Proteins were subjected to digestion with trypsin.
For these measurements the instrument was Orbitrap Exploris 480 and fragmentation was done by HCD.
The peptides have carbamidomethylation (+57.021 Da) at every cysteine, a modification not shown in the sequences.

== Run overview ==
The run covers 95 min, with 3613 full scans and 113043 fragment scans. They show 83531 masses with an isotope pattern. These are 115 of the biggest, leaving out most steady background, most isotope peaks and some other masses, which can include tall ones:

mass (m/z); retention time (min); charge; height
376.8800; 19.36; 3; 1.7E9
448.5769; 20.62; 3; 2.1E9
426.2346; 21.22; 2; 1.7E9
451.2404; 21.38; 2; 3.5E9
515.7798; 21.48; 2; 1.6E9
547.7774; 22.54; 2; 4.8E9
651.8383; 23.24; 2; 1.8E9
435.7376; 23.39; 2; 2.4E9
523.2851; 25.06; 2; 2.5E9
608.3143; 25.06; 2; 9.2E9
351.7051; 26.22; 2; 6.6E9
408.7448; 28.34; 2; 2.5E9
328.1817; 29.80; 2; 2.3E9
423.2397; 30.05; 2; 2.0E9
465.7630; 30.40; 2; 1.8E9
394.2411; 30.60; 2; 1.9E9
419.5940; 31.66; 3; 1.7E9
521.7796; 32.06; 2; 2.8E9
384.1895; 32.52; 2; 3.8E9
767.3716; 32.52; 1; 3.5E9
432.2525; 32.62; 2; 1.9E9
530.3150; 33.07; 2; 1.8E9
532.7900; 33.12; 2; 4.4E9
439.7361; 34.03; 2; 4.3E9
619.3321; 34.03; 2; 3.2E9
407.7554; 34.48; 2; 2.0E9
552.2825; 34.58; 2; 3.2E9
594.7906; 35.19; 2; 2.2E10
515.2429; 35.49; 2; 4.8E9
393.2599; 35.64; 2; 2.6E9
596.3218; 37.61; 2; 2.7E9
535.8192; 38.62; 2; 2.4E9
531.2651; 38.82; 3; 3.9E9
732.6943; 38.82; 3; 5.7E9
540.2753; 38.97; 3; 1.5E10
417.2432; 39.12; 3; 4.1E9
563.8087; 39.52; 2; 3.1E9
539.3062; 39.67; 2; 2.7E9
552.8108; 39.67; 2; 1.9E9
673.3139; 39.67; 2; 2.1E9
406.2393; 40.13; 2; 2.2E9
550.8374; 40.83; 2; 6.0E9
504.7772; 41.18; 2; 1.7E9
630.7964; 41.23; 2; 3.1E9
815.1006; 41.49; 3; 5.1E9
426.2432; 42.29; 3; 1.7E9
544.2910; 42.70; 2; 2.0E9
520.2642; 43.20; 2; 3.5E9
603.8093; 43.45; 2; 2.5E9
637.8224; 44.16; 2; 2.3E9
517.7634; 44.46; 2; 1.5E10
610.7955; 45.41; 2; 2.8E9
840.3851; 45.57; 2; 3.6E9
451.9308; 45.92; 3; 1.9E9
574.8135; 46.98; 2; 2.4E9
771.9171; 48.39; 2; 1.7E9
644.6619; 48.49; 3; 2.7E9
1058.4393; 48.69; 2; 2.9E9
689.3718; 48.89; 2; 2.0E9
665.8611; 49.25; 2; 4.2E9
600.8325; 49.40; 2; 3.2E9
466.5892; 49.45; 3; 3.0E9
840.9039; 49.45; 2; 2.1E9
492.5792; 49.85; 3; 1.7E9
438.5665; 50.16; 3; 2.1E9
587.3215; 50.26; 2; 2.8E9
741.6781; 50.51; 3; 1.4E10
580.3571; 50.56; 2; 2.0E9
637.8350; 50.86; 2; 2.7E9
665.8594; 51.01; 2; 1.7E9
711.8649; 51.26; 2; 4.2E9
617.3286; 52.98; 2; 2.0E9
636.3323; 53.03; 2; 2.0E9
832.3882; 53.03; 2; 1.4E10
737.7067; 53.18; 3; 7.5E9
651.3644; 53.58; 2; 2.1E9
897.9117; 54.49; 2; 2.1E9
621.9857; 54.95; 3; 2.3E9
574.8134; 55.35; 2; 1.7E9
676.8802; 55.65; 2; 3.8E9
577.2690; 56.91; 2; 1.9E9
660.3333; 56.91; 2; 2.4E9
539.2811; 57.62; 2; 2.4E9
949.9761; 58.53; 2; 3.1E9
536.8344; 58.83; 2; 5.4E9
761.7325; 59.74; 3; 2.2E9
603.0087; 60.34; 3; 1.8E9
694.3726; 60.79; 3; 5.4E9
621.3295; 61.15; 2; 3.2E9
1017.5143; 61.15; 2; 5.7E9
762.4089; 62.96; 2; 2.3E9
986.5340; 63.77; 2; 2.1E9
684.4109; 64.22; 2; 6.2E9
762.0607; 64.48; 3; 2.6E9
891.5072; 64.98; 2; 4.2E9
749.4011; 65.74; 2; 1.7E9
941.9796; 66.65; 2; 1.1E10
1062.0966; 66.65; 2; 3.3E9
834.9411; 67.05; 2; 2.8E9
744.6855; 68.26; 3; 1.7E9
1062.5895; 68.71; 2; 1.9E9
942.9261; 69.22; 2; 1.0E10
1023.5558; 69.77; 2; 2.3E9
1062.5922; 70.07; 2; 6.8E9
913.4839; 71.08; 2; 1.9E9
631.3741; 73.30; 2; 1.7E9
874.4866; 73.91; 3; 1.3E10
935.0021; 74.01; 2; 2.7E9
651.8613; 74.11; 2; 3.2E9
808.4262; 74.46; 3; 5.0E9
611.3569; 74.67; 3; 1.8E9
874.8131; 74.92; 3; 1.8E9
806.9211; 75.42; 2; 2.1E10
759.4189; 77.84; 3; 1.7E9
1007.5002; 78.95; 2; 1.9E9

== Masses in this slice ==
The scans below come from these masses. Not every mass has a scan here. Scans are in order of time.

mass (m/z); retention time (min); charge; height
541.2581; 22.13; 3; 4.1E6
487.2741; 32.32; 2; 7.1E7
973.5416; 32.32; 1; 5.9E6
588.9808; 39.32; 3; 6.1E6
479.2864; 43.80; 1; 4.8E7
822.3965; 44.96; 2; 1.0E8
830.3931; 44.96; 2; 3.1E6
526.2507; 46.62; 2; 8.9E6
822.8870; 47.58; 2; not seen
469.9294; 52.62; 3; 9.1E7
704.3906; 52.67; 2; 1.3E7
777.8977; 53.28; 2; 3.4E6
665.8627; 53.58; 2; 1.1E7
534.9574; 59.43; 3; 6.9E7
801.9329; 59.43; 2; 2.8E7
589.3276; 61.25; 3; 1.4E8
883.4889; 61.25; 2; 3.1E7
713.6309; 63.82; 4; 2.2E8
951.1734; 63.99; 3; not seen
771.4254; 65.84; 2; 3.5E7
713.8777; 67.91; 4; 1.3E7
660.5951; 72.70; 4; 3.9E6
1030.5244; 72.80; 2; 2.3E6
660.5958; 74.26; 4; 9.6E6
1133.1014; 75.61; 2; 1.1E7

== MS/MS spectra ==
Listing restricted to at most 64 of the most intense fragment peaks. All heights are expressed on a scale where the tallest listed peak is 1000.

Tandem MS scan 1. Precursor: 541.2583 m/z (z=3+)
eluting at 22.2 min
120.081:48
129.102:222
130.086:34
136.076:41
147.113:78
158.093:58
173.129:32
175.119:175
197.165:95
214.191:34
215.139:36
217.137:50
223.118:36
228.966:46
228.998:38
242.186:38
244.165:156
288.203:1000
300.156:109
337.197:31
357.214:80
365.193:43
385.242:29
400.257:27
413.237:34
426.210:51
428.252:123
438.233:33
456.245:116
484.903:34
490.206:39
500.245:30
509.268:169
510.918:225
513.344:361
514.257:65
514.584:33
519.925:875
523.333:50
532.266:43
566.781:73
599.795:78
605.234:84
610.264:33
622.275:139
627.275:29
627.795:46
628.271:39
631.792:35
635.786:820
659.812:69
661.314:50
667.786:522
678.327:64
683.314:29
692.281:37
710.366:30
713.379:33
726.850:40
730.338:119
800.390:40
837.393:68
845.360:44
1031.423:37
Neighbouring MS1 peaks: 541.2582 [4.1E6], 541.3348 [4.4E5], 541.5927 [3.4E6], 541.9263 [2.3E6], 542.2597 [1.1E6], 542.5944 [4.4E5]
Matches:
  M(+15.99)RADDSLREEDLR 99%
Annotation:
  175.119 y1
  288.203 y2
  532.266 y4
  661.314 y5
  509.268 y8++
  566.781 y9++
  659.812 y11++
  490.206 b4
  605.234 b5
  610.264 b10++
  667.786 b11++
  158.093 y1-NH3
  514.257 y4-H2O
  800.390 y6-NH3
  426.210 b4-CH4SO
  628.271 b6-CH4SO
  519.925 p-CH4SO+++

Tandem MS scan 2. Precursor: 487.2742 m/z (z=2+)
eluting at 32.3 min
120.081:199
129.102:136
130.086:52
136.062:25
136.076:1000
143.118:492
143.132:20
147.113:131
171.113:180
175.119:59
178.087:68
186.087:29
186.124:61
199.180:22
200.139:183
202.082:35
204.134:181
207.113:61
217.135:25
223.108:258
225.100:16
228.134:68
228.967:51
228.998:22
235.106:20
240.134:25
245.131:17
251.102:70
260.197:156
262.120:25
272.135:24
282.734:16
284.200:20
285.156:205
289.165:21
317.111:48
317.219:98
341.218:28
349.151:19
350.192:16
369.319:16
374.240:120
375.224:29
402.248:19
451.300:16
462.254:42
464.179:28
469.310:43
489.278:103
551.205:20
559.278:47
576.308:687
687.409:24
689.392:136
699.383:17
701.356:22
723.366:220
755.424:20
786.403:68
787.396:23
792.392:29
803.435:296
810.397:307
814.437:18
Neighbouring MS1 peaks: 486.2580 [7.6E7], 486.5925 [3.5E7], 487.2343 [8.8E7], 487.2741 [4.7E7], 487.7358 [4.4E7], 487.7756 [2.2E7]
Matches:
  GINISSINR 99%
Annotation:
  175.119 y1
  289.165 y2
  402.248 y3
  489.278 y4
  576.308 y5
  689.392 y6
  803.435 y7
  171.113 b2
  285.156 b3
  272.135 y2-NH3
  559.278 y5-NH3
  786.403 y7-NH3
  143.118 a2
  341.218 int. INI

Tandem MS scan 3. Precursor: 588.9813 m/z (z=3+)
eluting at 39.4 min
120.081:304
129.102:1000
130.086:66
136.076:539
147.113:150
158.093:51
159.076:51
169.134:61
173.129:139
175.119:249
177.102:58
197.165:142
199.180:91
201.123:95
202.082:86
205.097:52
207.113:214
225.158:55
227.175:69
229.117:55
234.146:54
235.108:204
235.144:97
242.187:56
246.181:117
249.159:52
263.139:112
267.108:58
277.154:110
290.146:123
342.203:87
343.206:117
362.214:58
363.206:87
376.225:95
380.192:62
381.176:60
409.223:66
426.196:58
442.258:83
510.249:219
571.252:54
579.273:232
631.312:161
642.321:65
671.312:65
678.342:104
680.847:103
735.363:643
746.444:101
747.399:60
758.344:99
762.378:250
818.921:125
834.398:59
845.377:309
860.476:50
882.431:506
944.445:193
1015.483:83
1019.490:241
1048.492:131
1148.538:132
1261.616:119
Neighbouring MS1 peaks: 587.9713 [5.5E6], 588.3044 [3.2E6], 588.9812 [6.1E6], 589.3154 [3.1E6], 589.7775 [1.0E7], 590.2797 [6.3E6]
Matches:
  KLYVLEHFGVSESTR 99%
Annotation:
  175.119 y1
  579.273 y5
  678.342 y6
  735.363 y7
  882.431 y8
  1019.490 y9
  510.249 y9++
  1148.538 y10
  1261.616 y11
  631.312 y11++
  680.847 y12++
  762.378 y13++
  818.921 y14++
  242.187 b2
  746.444 b6
  442.258 b7++
  158.093 y1-NH3
  225.158 b2-NH3
  177.102 int. FG-CO
  205.097 int. FG
  235.144 int. YV-CO
  249.159 int. LY-CO
  263.139 int. YV
  267.108 int. EH
  277.154 int. LY
  342.203 int. VLE
  376.225 int. LYV
  380.192 int. LEH
  120.081 imm(F)
  136.076 imm(Y)

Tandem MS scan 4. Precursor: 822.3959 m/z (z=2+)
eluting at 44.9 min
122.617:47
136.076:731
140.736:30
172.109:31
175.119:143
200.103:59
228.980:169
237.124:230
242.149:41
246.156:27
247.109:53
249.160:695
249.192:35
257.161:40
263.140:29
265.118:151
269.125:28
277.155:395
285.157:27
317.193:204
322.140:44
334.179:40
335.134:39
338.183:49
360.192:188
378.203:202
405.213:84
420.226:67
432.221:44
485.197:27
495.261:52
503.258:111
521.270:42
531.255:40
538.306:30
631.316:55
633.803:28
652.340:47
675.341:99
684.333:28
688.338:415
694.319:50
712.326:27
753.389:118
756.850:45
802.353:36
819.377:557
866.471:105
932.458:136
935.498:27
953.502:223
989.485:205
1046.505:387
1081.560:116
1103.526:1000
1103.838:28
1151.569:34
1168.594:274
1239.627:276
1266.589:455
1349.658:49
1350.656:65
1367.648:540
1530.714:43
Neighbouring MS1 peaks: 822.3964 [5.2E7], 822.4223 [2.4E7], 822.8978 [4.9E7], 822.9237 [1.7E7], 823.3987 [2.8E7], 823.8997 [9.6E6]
Matches:
  IYTYGGGIMGQADAAR 99%
Annotation:
  175.119 y1
  246.156 y2
  317.193 y3
  432.221 y4
  503.258 y5
  631.316 y6
  688.338 y7
  819.377 y8
  932.458 y9
  989.485 y10
  1046.505 y11
  1103.526 y12
  1266.589 y13
  633.803 y13++
  1367.648 y14
  1530.714 y15
  277.155 b2
  378.203 b3
  712.326 b7
  802.353 y8-NH3
  756.850 y15-H2O++
  360.192 b3-H2O
  694.319 b7-H2O
  249.160 a2
  684.333 a7
  172.109 int. QA-CO
  200.103 int. QA
  237.124 int. YT-CO
  247.109 int. YT-H2O
  265.118 int. YT
  285.157 int. GGGI
  322.140 int. TYG
  335.134 int. YGGG
  136.076 imm(Y)

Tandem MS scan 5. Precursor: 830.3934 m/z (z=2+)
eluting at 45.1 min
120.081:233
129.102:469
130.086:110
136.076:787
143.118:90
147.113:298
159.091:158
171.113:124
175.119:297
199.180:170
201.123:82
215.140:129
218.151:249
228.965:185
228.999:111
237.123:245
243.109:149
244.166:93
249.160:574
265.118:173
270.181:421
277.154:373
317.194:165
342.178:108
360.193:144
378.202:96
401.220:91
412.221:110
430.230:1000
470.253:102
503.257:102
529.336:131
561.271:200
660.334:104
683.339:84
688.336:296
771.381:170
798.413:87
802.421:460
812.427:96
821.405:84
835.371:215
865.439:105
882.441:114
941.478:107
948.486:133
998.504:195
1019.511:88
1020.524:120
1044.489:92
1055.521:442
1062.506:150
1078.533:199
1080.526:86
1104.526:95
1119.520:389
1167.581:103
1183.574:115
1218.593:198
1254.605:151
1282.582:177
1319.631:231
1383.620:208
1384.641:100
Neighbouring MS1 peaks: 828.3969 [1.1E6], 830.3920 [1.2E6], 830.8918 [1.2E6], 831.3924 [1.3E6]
Relative to scan 4, the neutral mass is about 16.00 Da heavier. The peaks in common include that scan's b2, b3, y1, y3, y5 and y7. Shifted by that mass: that scan's y8 to 835.371, y11 to 1062.506, y12 to 1119.520, y13 to 1282.582, y14 to 1383.620.
Matches:
  IYTYGGGIM(+15.99)GQADAAR 99%
Annotation:
  175.119 y1
  317.194 y3
  503.257 y5
  688.336 y7
  835.371 y8
  1062.506 y11
  1119.520 y12
  1282.582 y13
  1383.620 y14
  277.154 b2
  378.202 b3
  941.478 y10-CH4SO
  998.504 y11-CH4SO
  1044.489 y11-H2O
  1055.521 y12-CH4SO
  1218.593 y13-CH4SO
  1319.631 y14-CH4SO
  360.193 b3-H2O
  249.160 a2
  136.076 imm(Y)

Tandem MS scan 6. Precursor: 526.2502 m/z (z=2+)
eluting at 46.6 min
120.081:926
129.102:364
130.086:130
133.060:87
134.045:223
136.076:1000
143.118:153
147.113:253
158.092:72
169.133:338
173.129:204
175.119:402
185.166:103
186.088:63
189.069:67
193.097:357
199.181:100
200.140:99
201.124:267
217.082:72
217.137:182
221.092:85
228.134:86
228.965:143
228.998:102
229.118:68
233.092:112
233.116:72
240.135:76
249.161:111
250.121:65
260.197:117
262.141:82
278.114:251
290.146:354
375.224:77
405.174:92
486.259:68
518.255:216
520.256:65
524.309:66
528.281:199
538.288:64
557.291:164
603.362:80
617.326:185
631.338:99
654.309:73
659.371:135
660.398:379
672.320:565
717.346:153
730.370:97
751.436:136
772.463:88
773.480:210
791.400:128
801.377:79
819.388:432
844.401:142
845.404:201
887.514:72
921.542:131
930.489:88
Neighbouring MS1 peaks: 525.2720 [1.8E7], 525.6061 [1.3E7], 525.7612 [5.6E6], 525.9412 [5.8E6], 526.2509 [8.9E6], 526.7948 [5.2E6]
Matches:
  KEDLADFVD 99%
Annotation:
  134.045 y1
  233.116 y2
  486.259 b4
  557.291 b5
  672.320 b6
  819.388 b7
  240.135 b2-H2O
  654.309 b6-H2O
  801.377 b7-H2O
  120.081 imm(F)

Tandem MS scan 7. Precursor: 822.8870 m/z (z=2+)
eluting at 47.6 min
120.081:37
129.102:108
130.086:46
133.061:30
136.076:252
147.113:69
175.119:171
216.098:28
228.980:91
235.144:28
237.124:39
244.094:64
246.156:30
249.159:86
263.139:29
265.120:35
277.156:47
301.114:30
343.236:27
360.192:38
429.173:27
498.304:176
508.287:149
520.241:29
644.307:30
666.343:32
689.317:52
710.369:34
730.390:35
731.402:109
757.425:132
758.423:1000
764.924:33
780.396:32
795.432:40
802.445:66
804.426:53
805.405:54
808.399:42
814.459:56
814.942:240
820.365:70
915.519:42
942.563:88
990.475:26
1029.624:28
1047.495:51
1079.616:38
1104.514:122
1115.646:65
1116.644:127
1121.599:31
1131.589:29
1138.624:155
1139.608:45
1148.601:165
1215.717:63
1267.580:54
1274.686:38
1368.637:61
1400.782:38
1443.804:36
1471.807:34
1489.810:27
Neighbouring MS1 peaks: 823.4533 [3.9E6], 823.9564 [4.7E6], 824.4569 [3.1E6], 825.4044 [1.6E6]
Against scan 4, the neutral mass is about 0.98 Da heavier. Shared peaks include scan 4's b2, y1 and y2. Shifted by that mass: that scan's y7 to 689.317, y8 to 820.365, y10 to 990.475, y11 to 1047.495, y12 to 1104.514.
Matches:
  IYTYGGGIMGQ(+0.98)ADAAR 90%
Annotation:
  175.119 y1
  246.156 y2
  689.317 y7
  820.365 y8
  990.475 y10
  1047.495 y11
  1104.514 y12
  1267.580 y13
  1368.637 y14
  277.156 b2
  360.192 b3-H2O
  249.159 a2
  136.076 imm(Y)

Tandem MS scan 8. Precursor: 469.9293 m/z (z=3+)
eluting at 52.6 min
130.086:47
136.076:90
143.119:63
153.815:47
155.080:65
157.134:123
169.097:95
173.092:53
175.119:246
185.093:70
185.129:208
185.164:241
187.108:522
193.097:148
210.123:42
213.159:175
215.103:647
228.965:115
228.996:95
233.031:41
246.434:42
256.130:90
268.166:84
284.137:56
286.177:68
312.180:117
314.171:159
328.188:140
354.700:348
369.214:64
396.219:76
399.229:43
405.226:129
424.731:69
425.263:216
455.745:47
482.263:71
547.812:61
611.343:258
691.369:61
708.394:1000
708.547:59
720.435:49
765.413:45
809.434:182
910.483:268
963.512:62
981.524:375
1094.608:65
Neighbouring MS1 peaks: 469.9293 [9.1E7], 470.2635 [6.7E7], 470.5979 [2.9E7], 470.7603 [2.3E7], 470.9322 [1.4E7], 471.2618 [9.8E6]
Matches:
  VDVLATTPWLHR 99%
Annotation:
  175.119 y1
  312.180 y2
  425.263 y3
  611.343 y4
  708.394 y5
  354.700 y5++
  809.434 y6
  405.226 y6++
  910.483 y7
  455.745 y7++
  981.524 y8
  1094.608 y9
  547.812 y9++
  215.103 b2
  314.171 b3
  691.369 y5-NH3
  396.219 y6-H2O++
  963.512 y8-H2O
  482.263 y8-H2O++
  187.108 a2
  286.177 a3
  155.080 int. AT-H2O
  157.134 int. LA-CO
  173.092 int. AT
  185.129 int. LA
  185.164 int. VL-CO
  213.159 int. VL
  284.137 int. PW
  328.188 int. DVL

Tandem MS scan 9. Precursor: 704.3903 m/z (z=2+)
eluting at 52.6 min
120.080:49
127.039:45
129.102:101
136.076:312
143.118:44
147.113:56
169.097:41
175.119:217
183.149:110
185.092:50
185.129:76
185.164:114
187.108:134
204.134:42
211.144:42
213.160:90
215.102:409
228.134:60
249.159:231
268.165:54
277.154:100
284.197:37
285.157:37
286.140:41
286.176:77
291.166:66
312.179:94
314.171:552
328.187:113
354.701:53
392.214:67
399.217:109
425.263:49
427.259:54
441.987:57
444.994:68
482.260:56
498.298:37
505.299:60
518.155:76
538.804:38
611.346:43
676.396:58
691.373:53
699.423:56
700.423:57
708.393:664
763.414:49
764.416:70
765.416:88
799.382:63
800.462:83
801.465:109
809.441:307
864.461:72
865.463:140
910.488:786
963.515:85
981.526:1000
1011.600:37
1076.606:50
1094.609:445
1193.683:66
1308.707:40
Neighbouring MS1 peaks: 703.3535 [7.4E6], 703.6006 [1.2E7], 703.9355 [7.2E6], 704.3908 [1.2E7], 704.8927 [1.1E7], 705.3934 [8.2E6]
The same neutral mass as scan 8, at another charge and at about the same time. Shared peaks include that scan's y2, y3, y4, y5, y6, y7, y8 and y9.
Matches:
  VDVLATTPWLHR 99%
Annotation:
  175.119 y1
  312.179 y2
  425.263 y3
  611.346 y4
  708.393 y5
  809.441 y6
  910.488 y7
  981.526 y8
  1094.609 y9
  1193.683 y10
  1308.707 y11
  215.102 b2
  314.171 b3
  427.259 b4
  498.298 b5
  691.373 y5-NH3
  963.515 y8-H2O
  482.260 y8-H2O++
  1076.606 y9-H2O
  538.804 y9-H2O++
  187.108 a2
  286.176 a3
  185.129 int. LA
  185.164 int. VL-CO
  213.160 int. VL
  284.197 int. VLA
  328.187 int. DVL

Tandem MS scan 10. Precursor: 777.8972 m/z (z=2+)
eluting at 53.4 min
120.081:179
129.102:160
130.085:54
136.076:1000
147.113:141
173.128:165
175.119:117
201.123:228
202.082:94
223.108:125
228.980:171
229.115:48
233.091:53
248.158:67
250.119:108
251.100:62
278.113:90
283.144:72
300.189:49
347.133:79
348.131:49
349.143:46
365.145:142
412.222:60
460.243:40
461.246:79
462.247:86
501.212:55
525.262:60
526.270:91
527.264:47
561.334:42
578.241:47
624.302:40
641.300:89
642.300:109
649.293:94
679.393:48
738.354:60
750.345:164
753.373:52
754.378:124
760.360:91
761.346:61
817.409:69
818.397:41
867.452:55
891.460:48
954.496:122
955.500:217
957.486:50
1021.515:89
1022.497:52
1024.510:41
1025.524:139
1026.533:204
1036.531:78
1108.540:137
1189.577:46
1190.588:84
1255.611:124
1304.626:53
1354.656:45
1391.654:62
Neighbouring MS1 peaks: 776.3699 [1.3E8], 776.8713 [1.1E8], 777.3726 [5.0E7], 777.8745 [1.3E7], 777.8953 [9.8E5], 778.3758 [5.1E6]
Matches:
  TVVFSGFSAQAVADR 99%
Annotation:
  175.119 y1
  460.243 y4
  817.409 y8
  1021.515 y10
  1108.540 y11
  1255.611 y12
  1354.656 y13
  201.123 b2
  300.189 b3
  1024.510 b10
  173.128 a2
  120.081 imm(F)

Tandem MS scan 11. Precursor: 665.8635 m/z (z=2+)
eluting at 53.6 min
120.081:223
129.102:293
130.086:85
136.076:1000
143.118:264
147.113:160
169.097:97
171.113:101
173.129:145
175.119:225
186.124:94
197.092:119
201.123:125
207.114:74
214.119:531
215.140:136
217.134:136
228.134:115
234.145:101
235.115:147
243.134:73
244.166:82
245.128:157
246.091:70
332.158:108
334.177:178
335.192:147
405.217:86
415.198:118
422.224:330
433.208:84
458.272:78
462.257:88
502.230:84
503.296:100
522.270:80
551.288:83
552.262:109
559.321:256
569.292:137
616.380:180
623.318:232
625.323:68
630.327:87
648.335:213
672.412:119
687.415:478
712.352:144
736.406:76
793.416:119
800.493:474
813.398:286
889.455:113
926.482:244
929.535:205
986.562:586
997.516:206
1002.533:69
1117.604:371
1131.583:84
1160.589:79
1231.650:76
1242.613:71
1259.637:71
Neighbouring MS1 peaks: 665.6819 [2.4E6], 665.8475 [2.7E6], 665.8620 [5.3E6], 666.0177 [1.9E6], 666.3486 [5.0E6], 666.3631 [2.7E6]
Matches:
  VNMGEIAINTIR 99%
Annotation:
  175.119 y1
  503.296 y4
  616.380 y5
  687.415 y6
  800.493 y7
  929.535 y8
  986.562 y9
  1117.604 y10
  1231.650 y11
  214.119 b2
  197.092 b2-NH3
  186.124 a2

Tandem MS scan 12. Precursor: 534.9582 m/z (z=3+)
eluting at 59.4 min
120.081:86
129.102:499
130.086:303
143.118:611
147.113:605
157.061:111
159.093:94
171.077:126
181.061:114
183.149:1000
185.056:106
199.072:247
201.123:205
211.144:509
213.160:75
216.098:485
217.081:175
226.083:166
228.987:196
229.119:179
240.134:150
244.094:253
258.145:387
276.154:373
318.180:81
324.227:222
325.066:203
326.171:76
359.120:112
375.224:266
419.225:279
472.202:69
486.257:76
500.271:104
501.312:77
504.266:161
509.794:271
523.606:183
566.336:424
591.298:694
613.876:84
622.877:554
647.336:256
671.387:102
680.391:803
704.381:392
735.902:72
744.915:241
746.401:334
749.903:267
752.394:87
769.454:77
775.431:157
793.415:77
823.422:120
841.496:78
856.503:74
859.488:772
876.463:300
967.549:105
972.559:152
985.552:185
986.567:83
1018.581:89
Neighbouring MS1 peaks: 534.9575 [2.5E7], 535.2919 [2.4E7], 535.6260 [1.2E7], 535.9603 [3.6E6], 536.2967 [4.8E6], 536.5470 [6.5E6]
Matches:
  NEDLLK(+14.02)TALSEVEK 90%
Annotation:
  147.113 y1
  276.154 y2
  375.224 y3
  504.266 y4
  591.298 y5
  704.381 y6
  775.431 y7
  876.463 y8
  1018.581 y9
  509.794 y9++
  566.336 y10++
  622.877 y11++
  680.391 y12++
  744.915 y13++
  244.094 b2
  359.120 b3
  472.202 b4
  129.102 y1-H2O
  130.086 y1-NH3
  258.145 y2-H2O
  486.257 y4-H2O
  613.876 y11-H2O++
  671.387 y12-H2O++
  735.902 y13-H2O++
  226.083 b2-H2O
  216.098 a2
  199.072 int. SE-H2O
  201.123 int. LS
  217.081 int. SE
  229.119 int. DL

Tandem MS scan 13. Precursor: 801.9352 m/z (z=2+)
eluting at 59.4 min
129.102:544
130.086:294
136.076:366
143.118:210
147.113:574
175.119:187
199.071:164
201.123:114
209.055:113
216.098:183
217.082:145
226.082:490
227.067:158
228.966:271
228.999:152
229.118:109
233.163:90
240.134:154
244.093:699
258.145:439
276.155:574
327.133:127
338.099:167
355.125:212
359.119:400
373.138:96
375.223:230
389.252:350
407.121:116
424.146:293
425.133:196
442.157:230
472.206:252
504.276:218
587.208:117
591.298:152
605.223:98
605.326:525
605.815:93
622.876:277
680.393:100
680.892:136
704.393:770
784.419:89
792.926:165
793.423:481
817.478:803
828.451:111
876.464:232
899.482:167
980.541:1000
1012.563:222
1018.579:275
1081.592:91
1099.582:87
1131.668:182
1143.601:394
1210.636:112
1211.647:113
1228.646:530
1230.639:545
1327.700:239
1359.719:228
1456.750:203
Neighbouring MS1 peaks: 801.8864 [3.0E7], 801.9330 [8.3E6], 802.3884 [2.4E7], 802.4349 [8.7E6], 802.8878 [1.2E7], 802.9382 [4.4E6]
The same neutral mass as scan 12, in a different charge state and at about the same time. Shared peaks include that scan's y3, y4, y5, y6, y8, y9, y11++ and y12++.
Matches:
  NEDLLK(+14.02)TALSEVEK 90%
Annotation:
  147.113 y1
  276.155 y2
  375.223 y3
  504.276 y4
  591.298 y5
  704.393 y6
  876.464 y8
  1018.579 y9
  1131.668 y10
  622.876 y11++
  680.393 y12++
  244.093 b2
  359.119 b3
  472.206 b4
  828.451 b7
  899.482 b8
  1012.563 b9
  1099.582 b10
  1228.646 b11
  1327.700 b12
  1456.750 b13
  129.102 y1-H2O
  130.086 y1-NH3
  258.145 y2-H2O
  226.082 b2-H2O
  227.067 b2-NH3
  1081.592 b10-H2O
  1210.636 b11-H2O
  605.815 b11-H2O++
  216.098 a2
  792.926 p-H2O++
  793.423 p-NH3++
  199.071 int. SE-H2O
  201.123 int. LS
  217.082 int. SE
  229.118 int. DL
  680.892 y12++ iso1
  1211.647 b11-H2O iso1

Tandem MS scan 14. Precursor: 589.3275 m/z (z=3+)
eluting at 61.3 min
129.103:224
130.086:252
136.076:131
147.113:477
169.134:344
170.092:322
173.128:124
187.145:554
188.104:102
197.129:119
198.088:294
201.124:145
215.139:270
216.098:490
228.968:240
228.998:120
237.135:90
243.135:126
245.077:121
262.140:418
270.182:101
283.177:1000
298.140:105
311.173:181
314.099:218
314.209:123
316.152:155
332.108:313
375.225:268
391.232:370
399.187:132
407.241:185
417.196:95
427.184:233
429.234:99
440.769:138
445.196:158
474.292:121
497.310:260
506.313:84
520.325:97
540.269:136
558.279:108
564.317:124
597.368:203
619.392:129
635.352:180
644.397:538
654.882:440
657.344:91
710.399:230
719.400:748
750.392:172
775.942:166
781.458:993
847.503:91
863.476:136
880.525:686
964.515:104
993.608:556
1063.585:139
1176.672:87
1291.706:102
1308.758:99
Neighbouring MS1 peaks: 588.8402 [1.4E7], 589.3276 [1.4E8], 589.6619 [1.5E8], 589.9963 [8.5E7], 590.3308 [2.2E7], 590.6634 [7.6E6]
Matches:
  GGTIEDSILVHGLVLDK 99%
Annotation:
  147.113 y1
  262.140 y2
  375.225 y3
  474.292 y4
  644.397 y6
  781.458 y7
  391.232 y7++
  880.525 y8
  440.769 y8++
  993.608 y9
  497.310 y9++
  597.368 y11++
  1308.758 y12
  654.882 y12++
  719.400 y13++
  775.942 y14++
  216.098 b3
  129.103 y1-H2O
  130.086 y1-NH3
  710.399 y13-H2O++
  198.088 b3-H2O
  311.173 b4-H2O
  188.104 a3
  173.128 int. SI-CO
  187.145 int. TI-CO
  197.129 int. TI-H2O
  201.124 int. SI
  215.139 int. TI
  237.135 int. VH
  243.135 int. IE
  245.077 int. ED
  270.182 int. GLV
  298.140 int. DSI-H2O
  314.099 int. EDS-H2O
  314.209 int. SIL
  316.152 int. DSI
  332.108 int. EDS
  407.241 int. LVHG
  429.234 int. DSIL
  445.196 int. IEDS

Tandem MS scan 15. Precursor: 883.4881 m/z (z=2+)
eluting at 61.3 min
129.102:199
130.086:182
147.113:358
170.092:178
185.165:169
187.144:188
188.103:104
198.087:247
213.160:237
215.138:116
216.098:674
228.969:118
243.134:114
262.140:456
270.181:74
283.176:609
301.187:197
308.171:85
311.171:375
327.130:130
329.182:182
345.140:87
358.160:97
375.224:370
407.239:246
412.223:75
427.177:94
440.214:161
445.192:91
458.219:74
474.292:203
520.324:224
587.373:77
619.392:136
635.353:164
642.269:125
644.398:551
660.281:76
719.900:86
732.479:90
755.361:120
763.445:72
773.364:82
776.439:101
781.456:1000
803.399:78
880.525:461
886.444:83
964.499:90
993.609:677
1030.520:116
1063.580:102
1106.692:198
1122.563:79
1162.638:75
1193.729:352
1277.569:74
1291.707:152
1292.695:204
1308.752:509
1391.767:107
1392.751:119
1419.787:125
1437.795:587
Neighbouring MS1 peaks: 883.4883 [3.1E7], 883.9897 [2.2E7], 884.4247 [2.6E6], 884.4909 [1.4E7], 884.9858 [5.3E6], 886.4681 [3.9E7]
The same neutral mass as scan 14, at another charge and at about the same time. The peaks in common include that scan's y2, y3, y4, y6, y7, y8, y9 and y12.
Matches:
  GGTIEDSILVHGLVLDK 99%
Annotation:
  147.113 y1
  262.140 y2
  375.224 y3
  474.292 y4
  587.373 y5
  644.398 y6
  781.456 y7
  880.525 y8
  993.609 y9
  1106.692 y10
  1193.729 y11
  1308.752 y12
  1437.795 y13
  216.098 b3
  329.182 b4
  458.219 b5
  660.281 b7
  773.364 b8
  886.444 b9
  1292.695 b13
  129.102 y1-H2O
  130.086 y1-NH3
  763.445 y7-H2O
  1419.787 y13-H2O
  198.087 b3-H2O
  311.171 b4-H2O
  440.214 b5-H2O
  642.269 b7-H2O
  755.361 b8-H2O
  188.103 a3
  301.187 a4
  185.165 int. LV-CO
  187.144 int. TI-CO
  213.160 int. LV
  215.138 int. TI
  243.134 int. IE
  270.181 int. GLV
  308.171 int. HGL
  358.160 int. IED
  407.239 int. LVHG
  445.192 int. IEDS

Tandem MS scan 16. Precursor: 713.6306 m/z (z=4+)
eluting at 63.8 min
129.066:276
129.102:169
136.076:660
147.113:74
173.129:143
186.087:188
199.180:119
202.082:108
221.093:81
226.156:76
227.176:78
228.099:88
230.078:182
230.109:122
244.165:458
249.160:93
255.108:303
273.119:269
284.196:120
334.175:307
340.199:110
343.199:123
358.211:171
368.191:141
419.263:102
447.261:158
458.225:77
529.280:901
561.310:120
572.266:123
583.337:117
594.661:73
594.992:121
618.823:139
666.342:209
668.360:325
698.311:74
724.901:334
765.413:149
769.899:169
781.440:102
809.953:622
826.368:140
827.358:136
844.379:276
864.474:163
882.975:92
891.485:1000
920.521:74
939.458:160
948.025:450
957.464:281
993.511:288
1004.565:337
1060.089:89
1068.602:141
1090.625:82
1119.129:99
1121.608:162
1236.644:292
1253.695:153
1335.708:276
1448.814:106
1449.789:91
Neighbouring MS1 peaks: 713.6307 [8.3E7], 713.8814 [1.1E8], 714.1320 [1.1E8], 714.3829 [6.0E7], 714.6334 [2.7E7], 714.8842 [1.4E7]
Matches:
  AGGSINDTQLIYGIIVDKEVVHPGMPK 99%
Annotation:
  147.113 y1
  244.165 y2
  529.280 y5
  666.342 y6
  765.413 y7
  864.474 y8
  993.511 y9
  1121.608 y10
  561.310 y10++
  1236.644 y11
  618.823 y11++
  1335.708 y12
  668.360 y12++
  724.901 y13++
  781.440 y14++
  809.953 y15++
  891.485 y16++
  594.661 y16+++
  948.025 y17++
  1004.565 y18++
  1068.602 y19++
  1119.129 y20++
  129.066 b2
  186.087 b3
  273.119 b4
  844.379 b9
  957.464 b10
  129.102 y1-H2O
  226.156 y2-H2O
  882.975 y16-NH3++
  1060.089 y19-NH3++
  255.108 b4-H2O
  368.191 b5-H2O
  698.311 b8-H2O
  826.368 b9-H2O
  827.358 b9-NH3
  939.458 b10-H2O
  199.180 int. LI-CO
  202.082 int. GGS
  221.093 int. YG
  227.176 int. LI
  230.078 int. ND
  284.196 int. GII
  334.175 int. IYG
  343.199 int. TQL
  447.261 int. LIYG
  458.225 int. DTQL
  136.076 imm(Y)
  594.992 y16+++ iso1

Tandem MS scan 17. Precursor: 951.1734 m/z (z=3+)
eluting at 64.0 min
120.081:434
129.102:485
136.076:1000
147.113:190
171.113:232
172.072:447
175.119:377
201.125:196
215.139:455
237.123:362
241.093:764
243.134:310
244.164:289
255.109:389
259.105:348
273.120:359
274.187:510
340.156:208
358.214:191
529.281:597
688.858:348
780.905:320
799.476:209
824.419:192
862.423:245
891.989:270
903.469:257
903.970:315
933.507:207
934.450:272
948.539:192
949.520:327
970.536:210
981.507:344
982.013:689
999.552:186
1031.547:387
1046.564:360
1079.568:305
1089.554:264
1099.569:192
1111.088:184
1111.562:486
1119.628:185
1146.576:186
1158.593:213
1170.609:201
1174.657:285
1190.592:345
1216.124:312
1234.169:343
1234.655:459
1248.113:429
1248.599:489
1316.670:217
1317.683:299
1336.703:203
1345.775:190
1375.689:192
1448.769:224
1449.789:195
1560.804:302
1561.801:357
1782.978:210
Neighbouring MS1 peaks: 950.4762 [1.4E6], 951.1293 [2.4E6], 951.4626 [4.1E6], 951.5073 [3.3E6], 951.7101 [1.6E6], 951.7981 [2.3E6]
The same neutral mass as scan 16, in a different charge state and at about the same time. Recurring here: that scan's b4, y1, y2 and y5.
Matches:
  AGGSINDTQLIYGIIVDKEVVHPGMPK 60%
  something else 40%
Annotation:
  147.113 y1
  244.164 y2
  529.281 y5
  273.120 b4
  129.102 y1-H2O
  1317.683 y12-H2O
  255.109 b4-H2O
  136.076 imm(Y)

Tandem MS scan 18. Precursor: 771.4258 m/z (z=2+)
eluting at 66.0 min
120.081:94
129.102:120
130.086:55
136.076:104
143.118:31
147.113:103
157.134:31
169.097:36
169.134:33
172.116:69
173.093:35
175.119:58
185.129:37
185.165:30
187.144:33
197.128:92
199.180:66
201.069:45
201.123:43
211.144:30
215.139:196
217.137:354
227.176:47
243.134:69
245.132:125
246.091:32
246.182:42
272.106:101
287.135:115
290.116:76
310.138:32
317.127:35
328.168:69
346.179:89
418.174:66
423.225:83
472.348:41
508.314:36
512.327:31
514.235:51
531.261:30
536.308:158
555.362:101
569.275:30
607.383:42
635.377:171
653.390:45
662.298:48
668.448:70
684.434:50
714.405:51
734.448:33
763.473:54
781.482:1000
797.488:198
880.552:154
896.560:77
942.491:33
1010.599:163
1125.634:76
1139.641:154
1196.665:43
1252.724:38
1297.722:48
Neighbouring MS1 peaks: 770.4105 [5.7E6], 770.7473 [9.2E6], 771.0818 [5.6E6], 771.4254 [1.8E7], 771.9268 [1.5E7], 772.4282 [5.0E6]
Matches:
  MITANMVPPDLLVK 99%
Annotation:
  147.113 y1
  246.182 y2
  472.348 y4
  684.434 y6
  781.482 y7
  880.552 y8
  1125.634 y10
  1196.665 y11
  1297.722 y12
  245.132 b2
  346.179 b3
  531.261 b5
  662.298 b6
  129.102 y1-H2O
  130.086 y1-NH3
  763.473 y7-H2O
  328.168 b3-H2O
  514.235 b5-NH3
  217.137 a2
  169.134 int. VP-CO
  173.093 int. TA
  187.144 int. IT-CO
  197.128 int. VP
  199.180 int. LL-CO
  215.139 int. IT
  227.176 int. LL
  246.091 int. NM
  287.135 int. TAN
  310.138 int. PPD
  317.127 int. ANM
  418.174 int. TANM
  423.225 int. PPDL
  536.308 int. PPDLL
  635.377 int. PPDLLV

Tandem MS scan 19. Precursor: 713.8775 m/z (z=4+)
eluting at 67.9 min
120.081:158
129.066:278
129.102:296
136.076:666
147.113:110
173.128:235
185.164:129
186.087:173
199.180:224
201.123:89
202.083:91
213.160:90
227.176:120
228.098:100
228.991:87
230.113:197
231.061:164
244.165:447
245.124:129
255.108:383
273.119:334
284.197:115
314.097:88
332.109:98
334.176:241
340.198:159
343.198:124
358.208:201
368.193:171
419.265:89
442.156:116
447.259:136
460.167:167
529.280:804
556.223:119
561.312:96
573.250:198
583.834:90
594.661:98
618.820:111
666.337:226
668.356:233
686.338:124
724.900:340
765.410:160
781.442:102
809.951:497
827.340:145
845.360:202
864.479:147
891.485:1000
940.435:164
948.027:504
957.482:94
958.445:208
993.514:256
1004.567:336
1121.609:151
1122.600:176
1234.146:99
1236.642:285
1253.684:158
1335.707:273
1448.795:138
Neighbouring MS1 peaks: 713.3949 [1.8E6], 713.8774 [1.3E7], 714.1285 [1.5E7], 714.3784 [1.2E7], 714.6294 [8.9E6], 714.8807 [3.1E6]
Against scan 16, this peptide measures about 0.99 Da heavier. Recurring here: that scan's y12++, y13++, y14++, y15++, y16++, y16+++, y17++ and y18++. Shifted by that mass: scan 16's b9 to 845.360, b10 to 958.445.
Matches:
  AGGSIN(+0.98)DTQLIYGIIVDKEVVHPGMPK 65%
  AGGSINDTQ(+0.98)LIYGIIVDKEVVHPGMPK 30%
Same sequence; the site is what is uncertain.
Annotation, assuming the first:
  147.113 y1
  244.165 y2
  529.280 y5
  666.337 y6
  765.410 y7
  864.479 y8
  993.514 y9
  1121.609 y10
  561.312 y10++
  1236.642 y11
  618.820 y11++
  1335.707 y12
  668.356 y12++
  1448.795 y13
  724.900 y13++
  781.442 y14++
  809.951 y15++
  891.485 y16++
  594.661 y16+++
  948.027 y17++
  1004.567 y18++
  1234.146 y22++
  129.066 b2
  186.087 b3
  273.119 b4
  845.360 b9
  958.445 b10
  129.102 y1-H2O
  255.108 b4-H2O
  368.193 b5-H2O
  940.435 b10-H2O
  245.124 a4
  173.128 int. SI-CO
  185.164 int. IV-CO
  199.180 int. LI-CO
  201.123 int. SI
  202.083 int. GGS
  213.160 int. IV
  227.176 int. LI
  230.113 int. TQ
  231.061 int. N(+0.98)D
  284.197 int. GII
  314.097 int. N(+0.98)DT-H2O
  332.109 int. N(+0.98)DT
  334.176 int. IYG
  343.198 int. TQL
  447.259 int. LIYG
  460.167 int. N(+0.98)DTQ
  136.076 imm(Y)

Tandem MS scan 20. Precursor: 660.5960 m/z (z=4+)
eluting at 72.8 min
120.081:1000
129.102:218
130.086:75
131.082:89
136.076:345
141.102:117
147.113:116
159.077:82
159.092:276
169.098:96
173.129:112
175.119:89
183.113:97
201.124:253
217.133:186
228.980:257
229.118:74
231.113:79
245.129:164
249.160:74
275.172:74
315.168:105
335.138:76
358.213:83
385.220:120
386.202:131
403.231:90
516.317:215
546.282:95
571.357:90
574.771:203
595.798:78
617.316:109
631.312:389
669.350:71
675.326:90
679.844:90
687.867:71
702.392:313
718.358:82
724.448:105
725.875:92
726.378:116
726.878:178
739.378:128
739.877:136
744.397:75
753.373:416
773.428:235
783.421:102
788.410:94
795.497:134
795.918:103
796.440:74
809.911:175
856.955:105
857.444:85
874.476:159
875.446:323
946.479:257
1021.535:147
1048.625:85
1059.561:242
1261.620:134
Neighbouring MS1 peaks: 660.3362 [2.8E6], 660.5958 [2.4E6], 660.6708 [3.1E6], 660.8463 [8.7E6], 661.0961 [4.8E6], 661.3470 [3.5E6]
Matches:
  APSLGM(+15.99)HIGHMIPFIFTAWLQQK 60%
  APSLGMHIGHM(+15.99)IPFIFTAWLQQK 40%
Same sequence; the site is what is uncertain.
Annotation, assuming the first:
  147.113 y1
  275.172 y2
  403.231 y3
  516.317 y4
  702.392 y5
  773.428 y6
  874.476 y7
  1021.535 y8
  169.098 b2
  574.771 b11++
  1261.620 b12
  631.312 b12++
  679.844 b13++
  753.373 b14++
  809.911 b15++
  129.102 y1-H2O
  130.086 y1-NH3
  385.220 y3-H2O
  386.202 y3-NH3
  857.444 y7-NH3
  141.102 a2
  173.129 int. SL-CO
  183.113 int. SL-H2O
  201.124 int. SL
  217.133 int. PF-CO
  245.129 int. PF
  358.213 int. IPF
  120.081 imm(F)
  159.092 imm(W)

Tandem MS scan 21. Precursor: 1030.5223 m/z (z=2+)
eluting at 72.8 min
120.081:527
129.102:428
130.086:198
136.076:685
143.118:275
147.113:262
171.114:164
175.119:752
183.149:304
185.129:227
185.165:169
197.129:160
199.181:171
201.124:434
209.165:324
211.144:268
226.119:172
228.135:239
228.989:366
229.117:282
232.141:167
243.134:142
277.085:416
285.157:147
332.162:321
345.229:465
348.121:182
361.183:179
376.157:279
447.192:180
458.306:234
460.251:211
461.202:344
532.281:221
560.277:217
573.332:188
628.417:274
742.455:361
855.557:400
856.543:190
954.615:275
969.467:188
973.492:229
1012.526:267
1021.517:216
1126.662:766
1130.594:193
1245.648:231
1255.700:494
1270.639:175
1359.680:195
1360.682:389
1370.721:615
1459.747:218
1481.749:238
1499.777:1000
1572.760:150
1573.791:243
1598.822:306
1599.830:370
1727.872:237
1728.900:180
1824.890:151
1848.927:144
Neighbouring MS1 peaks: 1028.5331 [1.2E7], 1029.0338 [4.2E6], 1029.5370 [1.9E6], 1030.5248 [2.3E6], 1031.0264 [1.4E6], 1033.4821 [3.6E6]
Matches:
  LAM(+15.99)EVEDEGDVLNGIIGIR picked at isotope +1 99%
Annotation:
  175.119 y1
  345.229 y3
  458.306 y4
  628.417 y6
  742.455 y7
  855.557 y8
  954.615 y9
  1126.662 y11
  1255.700 y12
  1370.721 y13
  1499.777 y14
  1598.822 y15
  1727.872 y16
  973.492 y18++
  185.129 b2
  332.162 b3
  461.202 b4
  560.277 b5
  1481.749 y14-H2O
  532.281 a5
  1021.517 p-NH3++
  143.118 int. GI-CO
  171.114 int. GI
  201.124 int. EV-CO
  228.135 int. LN
  229.117 int. EV
  277.085 int. M(+15.99)E
  285.157 int. LNG
  348.121 int. AM(+15.99)E
  447.192 int. AM(+15.99)EV
  1599.830 y15 iso1

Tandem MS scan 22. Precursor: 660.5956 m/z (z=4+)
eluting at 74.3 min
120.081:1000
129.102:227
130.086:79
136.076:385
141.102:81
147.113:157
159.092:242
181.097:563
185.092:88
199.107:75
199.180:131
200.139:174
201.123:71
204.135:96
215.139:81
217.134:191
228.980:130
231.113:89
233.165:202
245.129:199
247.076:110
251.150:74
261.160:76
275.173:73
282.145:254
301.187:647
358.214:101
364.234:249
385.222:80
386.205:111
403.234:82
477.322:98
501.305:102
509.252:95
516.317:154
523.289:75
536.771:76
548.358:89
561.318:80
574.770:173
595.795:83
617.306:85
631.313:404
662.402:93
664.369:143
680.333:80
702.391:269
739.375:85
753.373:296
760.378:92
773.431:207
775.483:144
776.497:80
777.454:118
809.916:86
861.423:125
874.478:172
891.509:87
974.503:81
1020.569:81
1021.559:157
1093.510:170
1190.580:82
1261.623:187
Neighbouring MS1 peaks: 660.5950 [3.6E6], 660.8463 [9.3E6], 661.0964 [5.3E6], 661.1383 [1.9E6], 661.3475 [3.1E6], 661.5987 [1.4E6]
Matches:
  APSLGM(+15.99)HIGHMIPFIFTAWLQQK 90%
  APSLGMHIGHM(+15.99)IPFIFTAWLQQK 5%
Same sequence; the site is what is uncertain.
Annotation, assuming the first:
  147.113 y1
  275.173 y2
  403.234 y3
  516.317 y4
  702.391 y5
  773.431 y6
  874.478 y7
  1021.559 y8
  509.252 b10++
  574.770 b11++
  1261.623 b12
  631.313 b12++
  753.373 b14++
  809.916 b15++
  129.102 y1-H2O
  130.086 y1-NH3
  385.222 y3-H2O
  386.205 y3-NH3
  141.102 a2
  358.214 int. IPF
  120.081 imm(F)
  159.092 imm(W)

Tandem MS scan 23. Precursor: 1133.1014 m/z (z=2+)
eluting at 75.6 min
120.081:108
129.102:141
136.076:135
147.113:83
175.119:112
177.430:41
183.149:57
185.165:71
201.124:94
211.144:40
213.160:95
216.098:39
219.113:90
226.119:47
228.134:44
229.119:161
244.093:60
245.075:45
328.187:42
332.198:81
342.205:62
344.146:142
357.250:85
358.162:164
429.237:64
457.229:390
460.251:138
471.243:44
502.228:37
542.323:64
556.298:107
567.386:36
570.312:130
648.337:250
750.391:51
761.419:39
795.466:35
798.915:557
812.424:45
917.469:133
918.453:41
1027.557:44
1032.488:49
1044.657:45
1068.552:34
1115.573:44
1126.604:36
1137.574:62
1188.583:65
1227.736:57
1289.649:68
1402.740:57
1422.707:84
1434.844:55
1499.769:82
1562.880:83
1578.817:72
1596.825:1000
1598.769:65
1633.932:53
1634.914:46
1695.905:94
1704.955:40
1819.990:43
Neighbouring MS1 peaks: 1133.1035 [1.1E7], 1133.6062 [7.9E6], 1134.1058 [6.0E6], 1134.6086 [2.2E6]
Matches:
  LDEVIVPPLTGVDTGAIDLGDR 99%
Annotation:
  175.119 y1
  460.251 y4
  917.469 y9
  1032.488 y10
  1188.583 y12
  1499.769 y15
  750.391 y15++
  1596.825 y16
  798.915 y16++
  1695.905 y17
  229.119 b2
  358.162 b3
  457.229 b4
  570.312 b5
  1578.817 y16-H2O
  201.124 a2
  429.237 a4
  183.149 int. PL-CO
  185.165 int. VI-CO
  211.144 int. PL
  213.160 int. VI
  245.075 int. DE
  342.205 int. EVI
  344.146 int. DEV

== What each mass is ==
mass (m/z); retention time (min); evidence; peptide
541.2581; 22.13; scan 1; M(+15.99)RADDSLREEDLR
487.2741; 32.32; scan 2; GINISSINR
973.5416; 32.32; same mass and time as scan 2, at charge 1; GINISSINR
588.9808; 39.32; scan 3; KLYVLEHFGVSESTR
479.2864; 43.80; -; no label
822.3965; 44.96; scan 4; IYTYGGGIMGQADAAR
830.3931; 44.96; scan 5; IYTYGGGIM(+15.99)GQADAAR
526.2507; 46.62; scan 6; KEDLADFVD
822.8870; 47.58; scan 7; IYTYGGGIMGQ(+0.98)ADAAR
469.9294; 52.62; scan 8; VDVLATTPWLHR
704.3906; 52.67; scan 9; VDVLATTPWLHR
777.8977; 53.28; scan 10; TVVFSGFSAQAVADR
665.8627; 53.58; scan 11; VNMGEIAINTIR
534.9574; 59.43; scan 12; NEDLLK(+14.02)TALSEVEK
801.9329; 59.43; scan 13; NEDLLK(+14.02)TALSEVEK
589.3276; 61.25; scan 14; GGTIEDSILVHGLVLDK
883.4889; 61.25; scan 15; GGTIEDSILVHGLVLDK
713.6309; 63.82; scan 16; AGGSINDTQLIYGIIVDKEVVHPGMPK
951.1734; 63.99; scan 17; AGGSINDTQLIYGIIVDKEVVHPGMPK (uncertain)
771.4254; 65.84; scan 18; MITANMVPPDLLVK
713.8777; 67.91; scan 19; AGGSIN(+0.98)DTQLIYGIIVDKEVVHPGMPK (site uncertain)
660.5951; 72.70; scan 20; APSLGM(+15.99)HIGHMIPFIFTAWLQQK (site uncertain)
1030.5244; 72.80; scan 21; LAM(+15.99)EVEDEGDVLNGIIGIR picked at isotope +1
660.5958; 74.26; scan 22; APSLGM(+15.99)HIGHMIPFIFTAWLQQK (site uncertain)
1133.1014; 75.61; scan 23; LDEVIVPPLTGVDTGAIDLGDR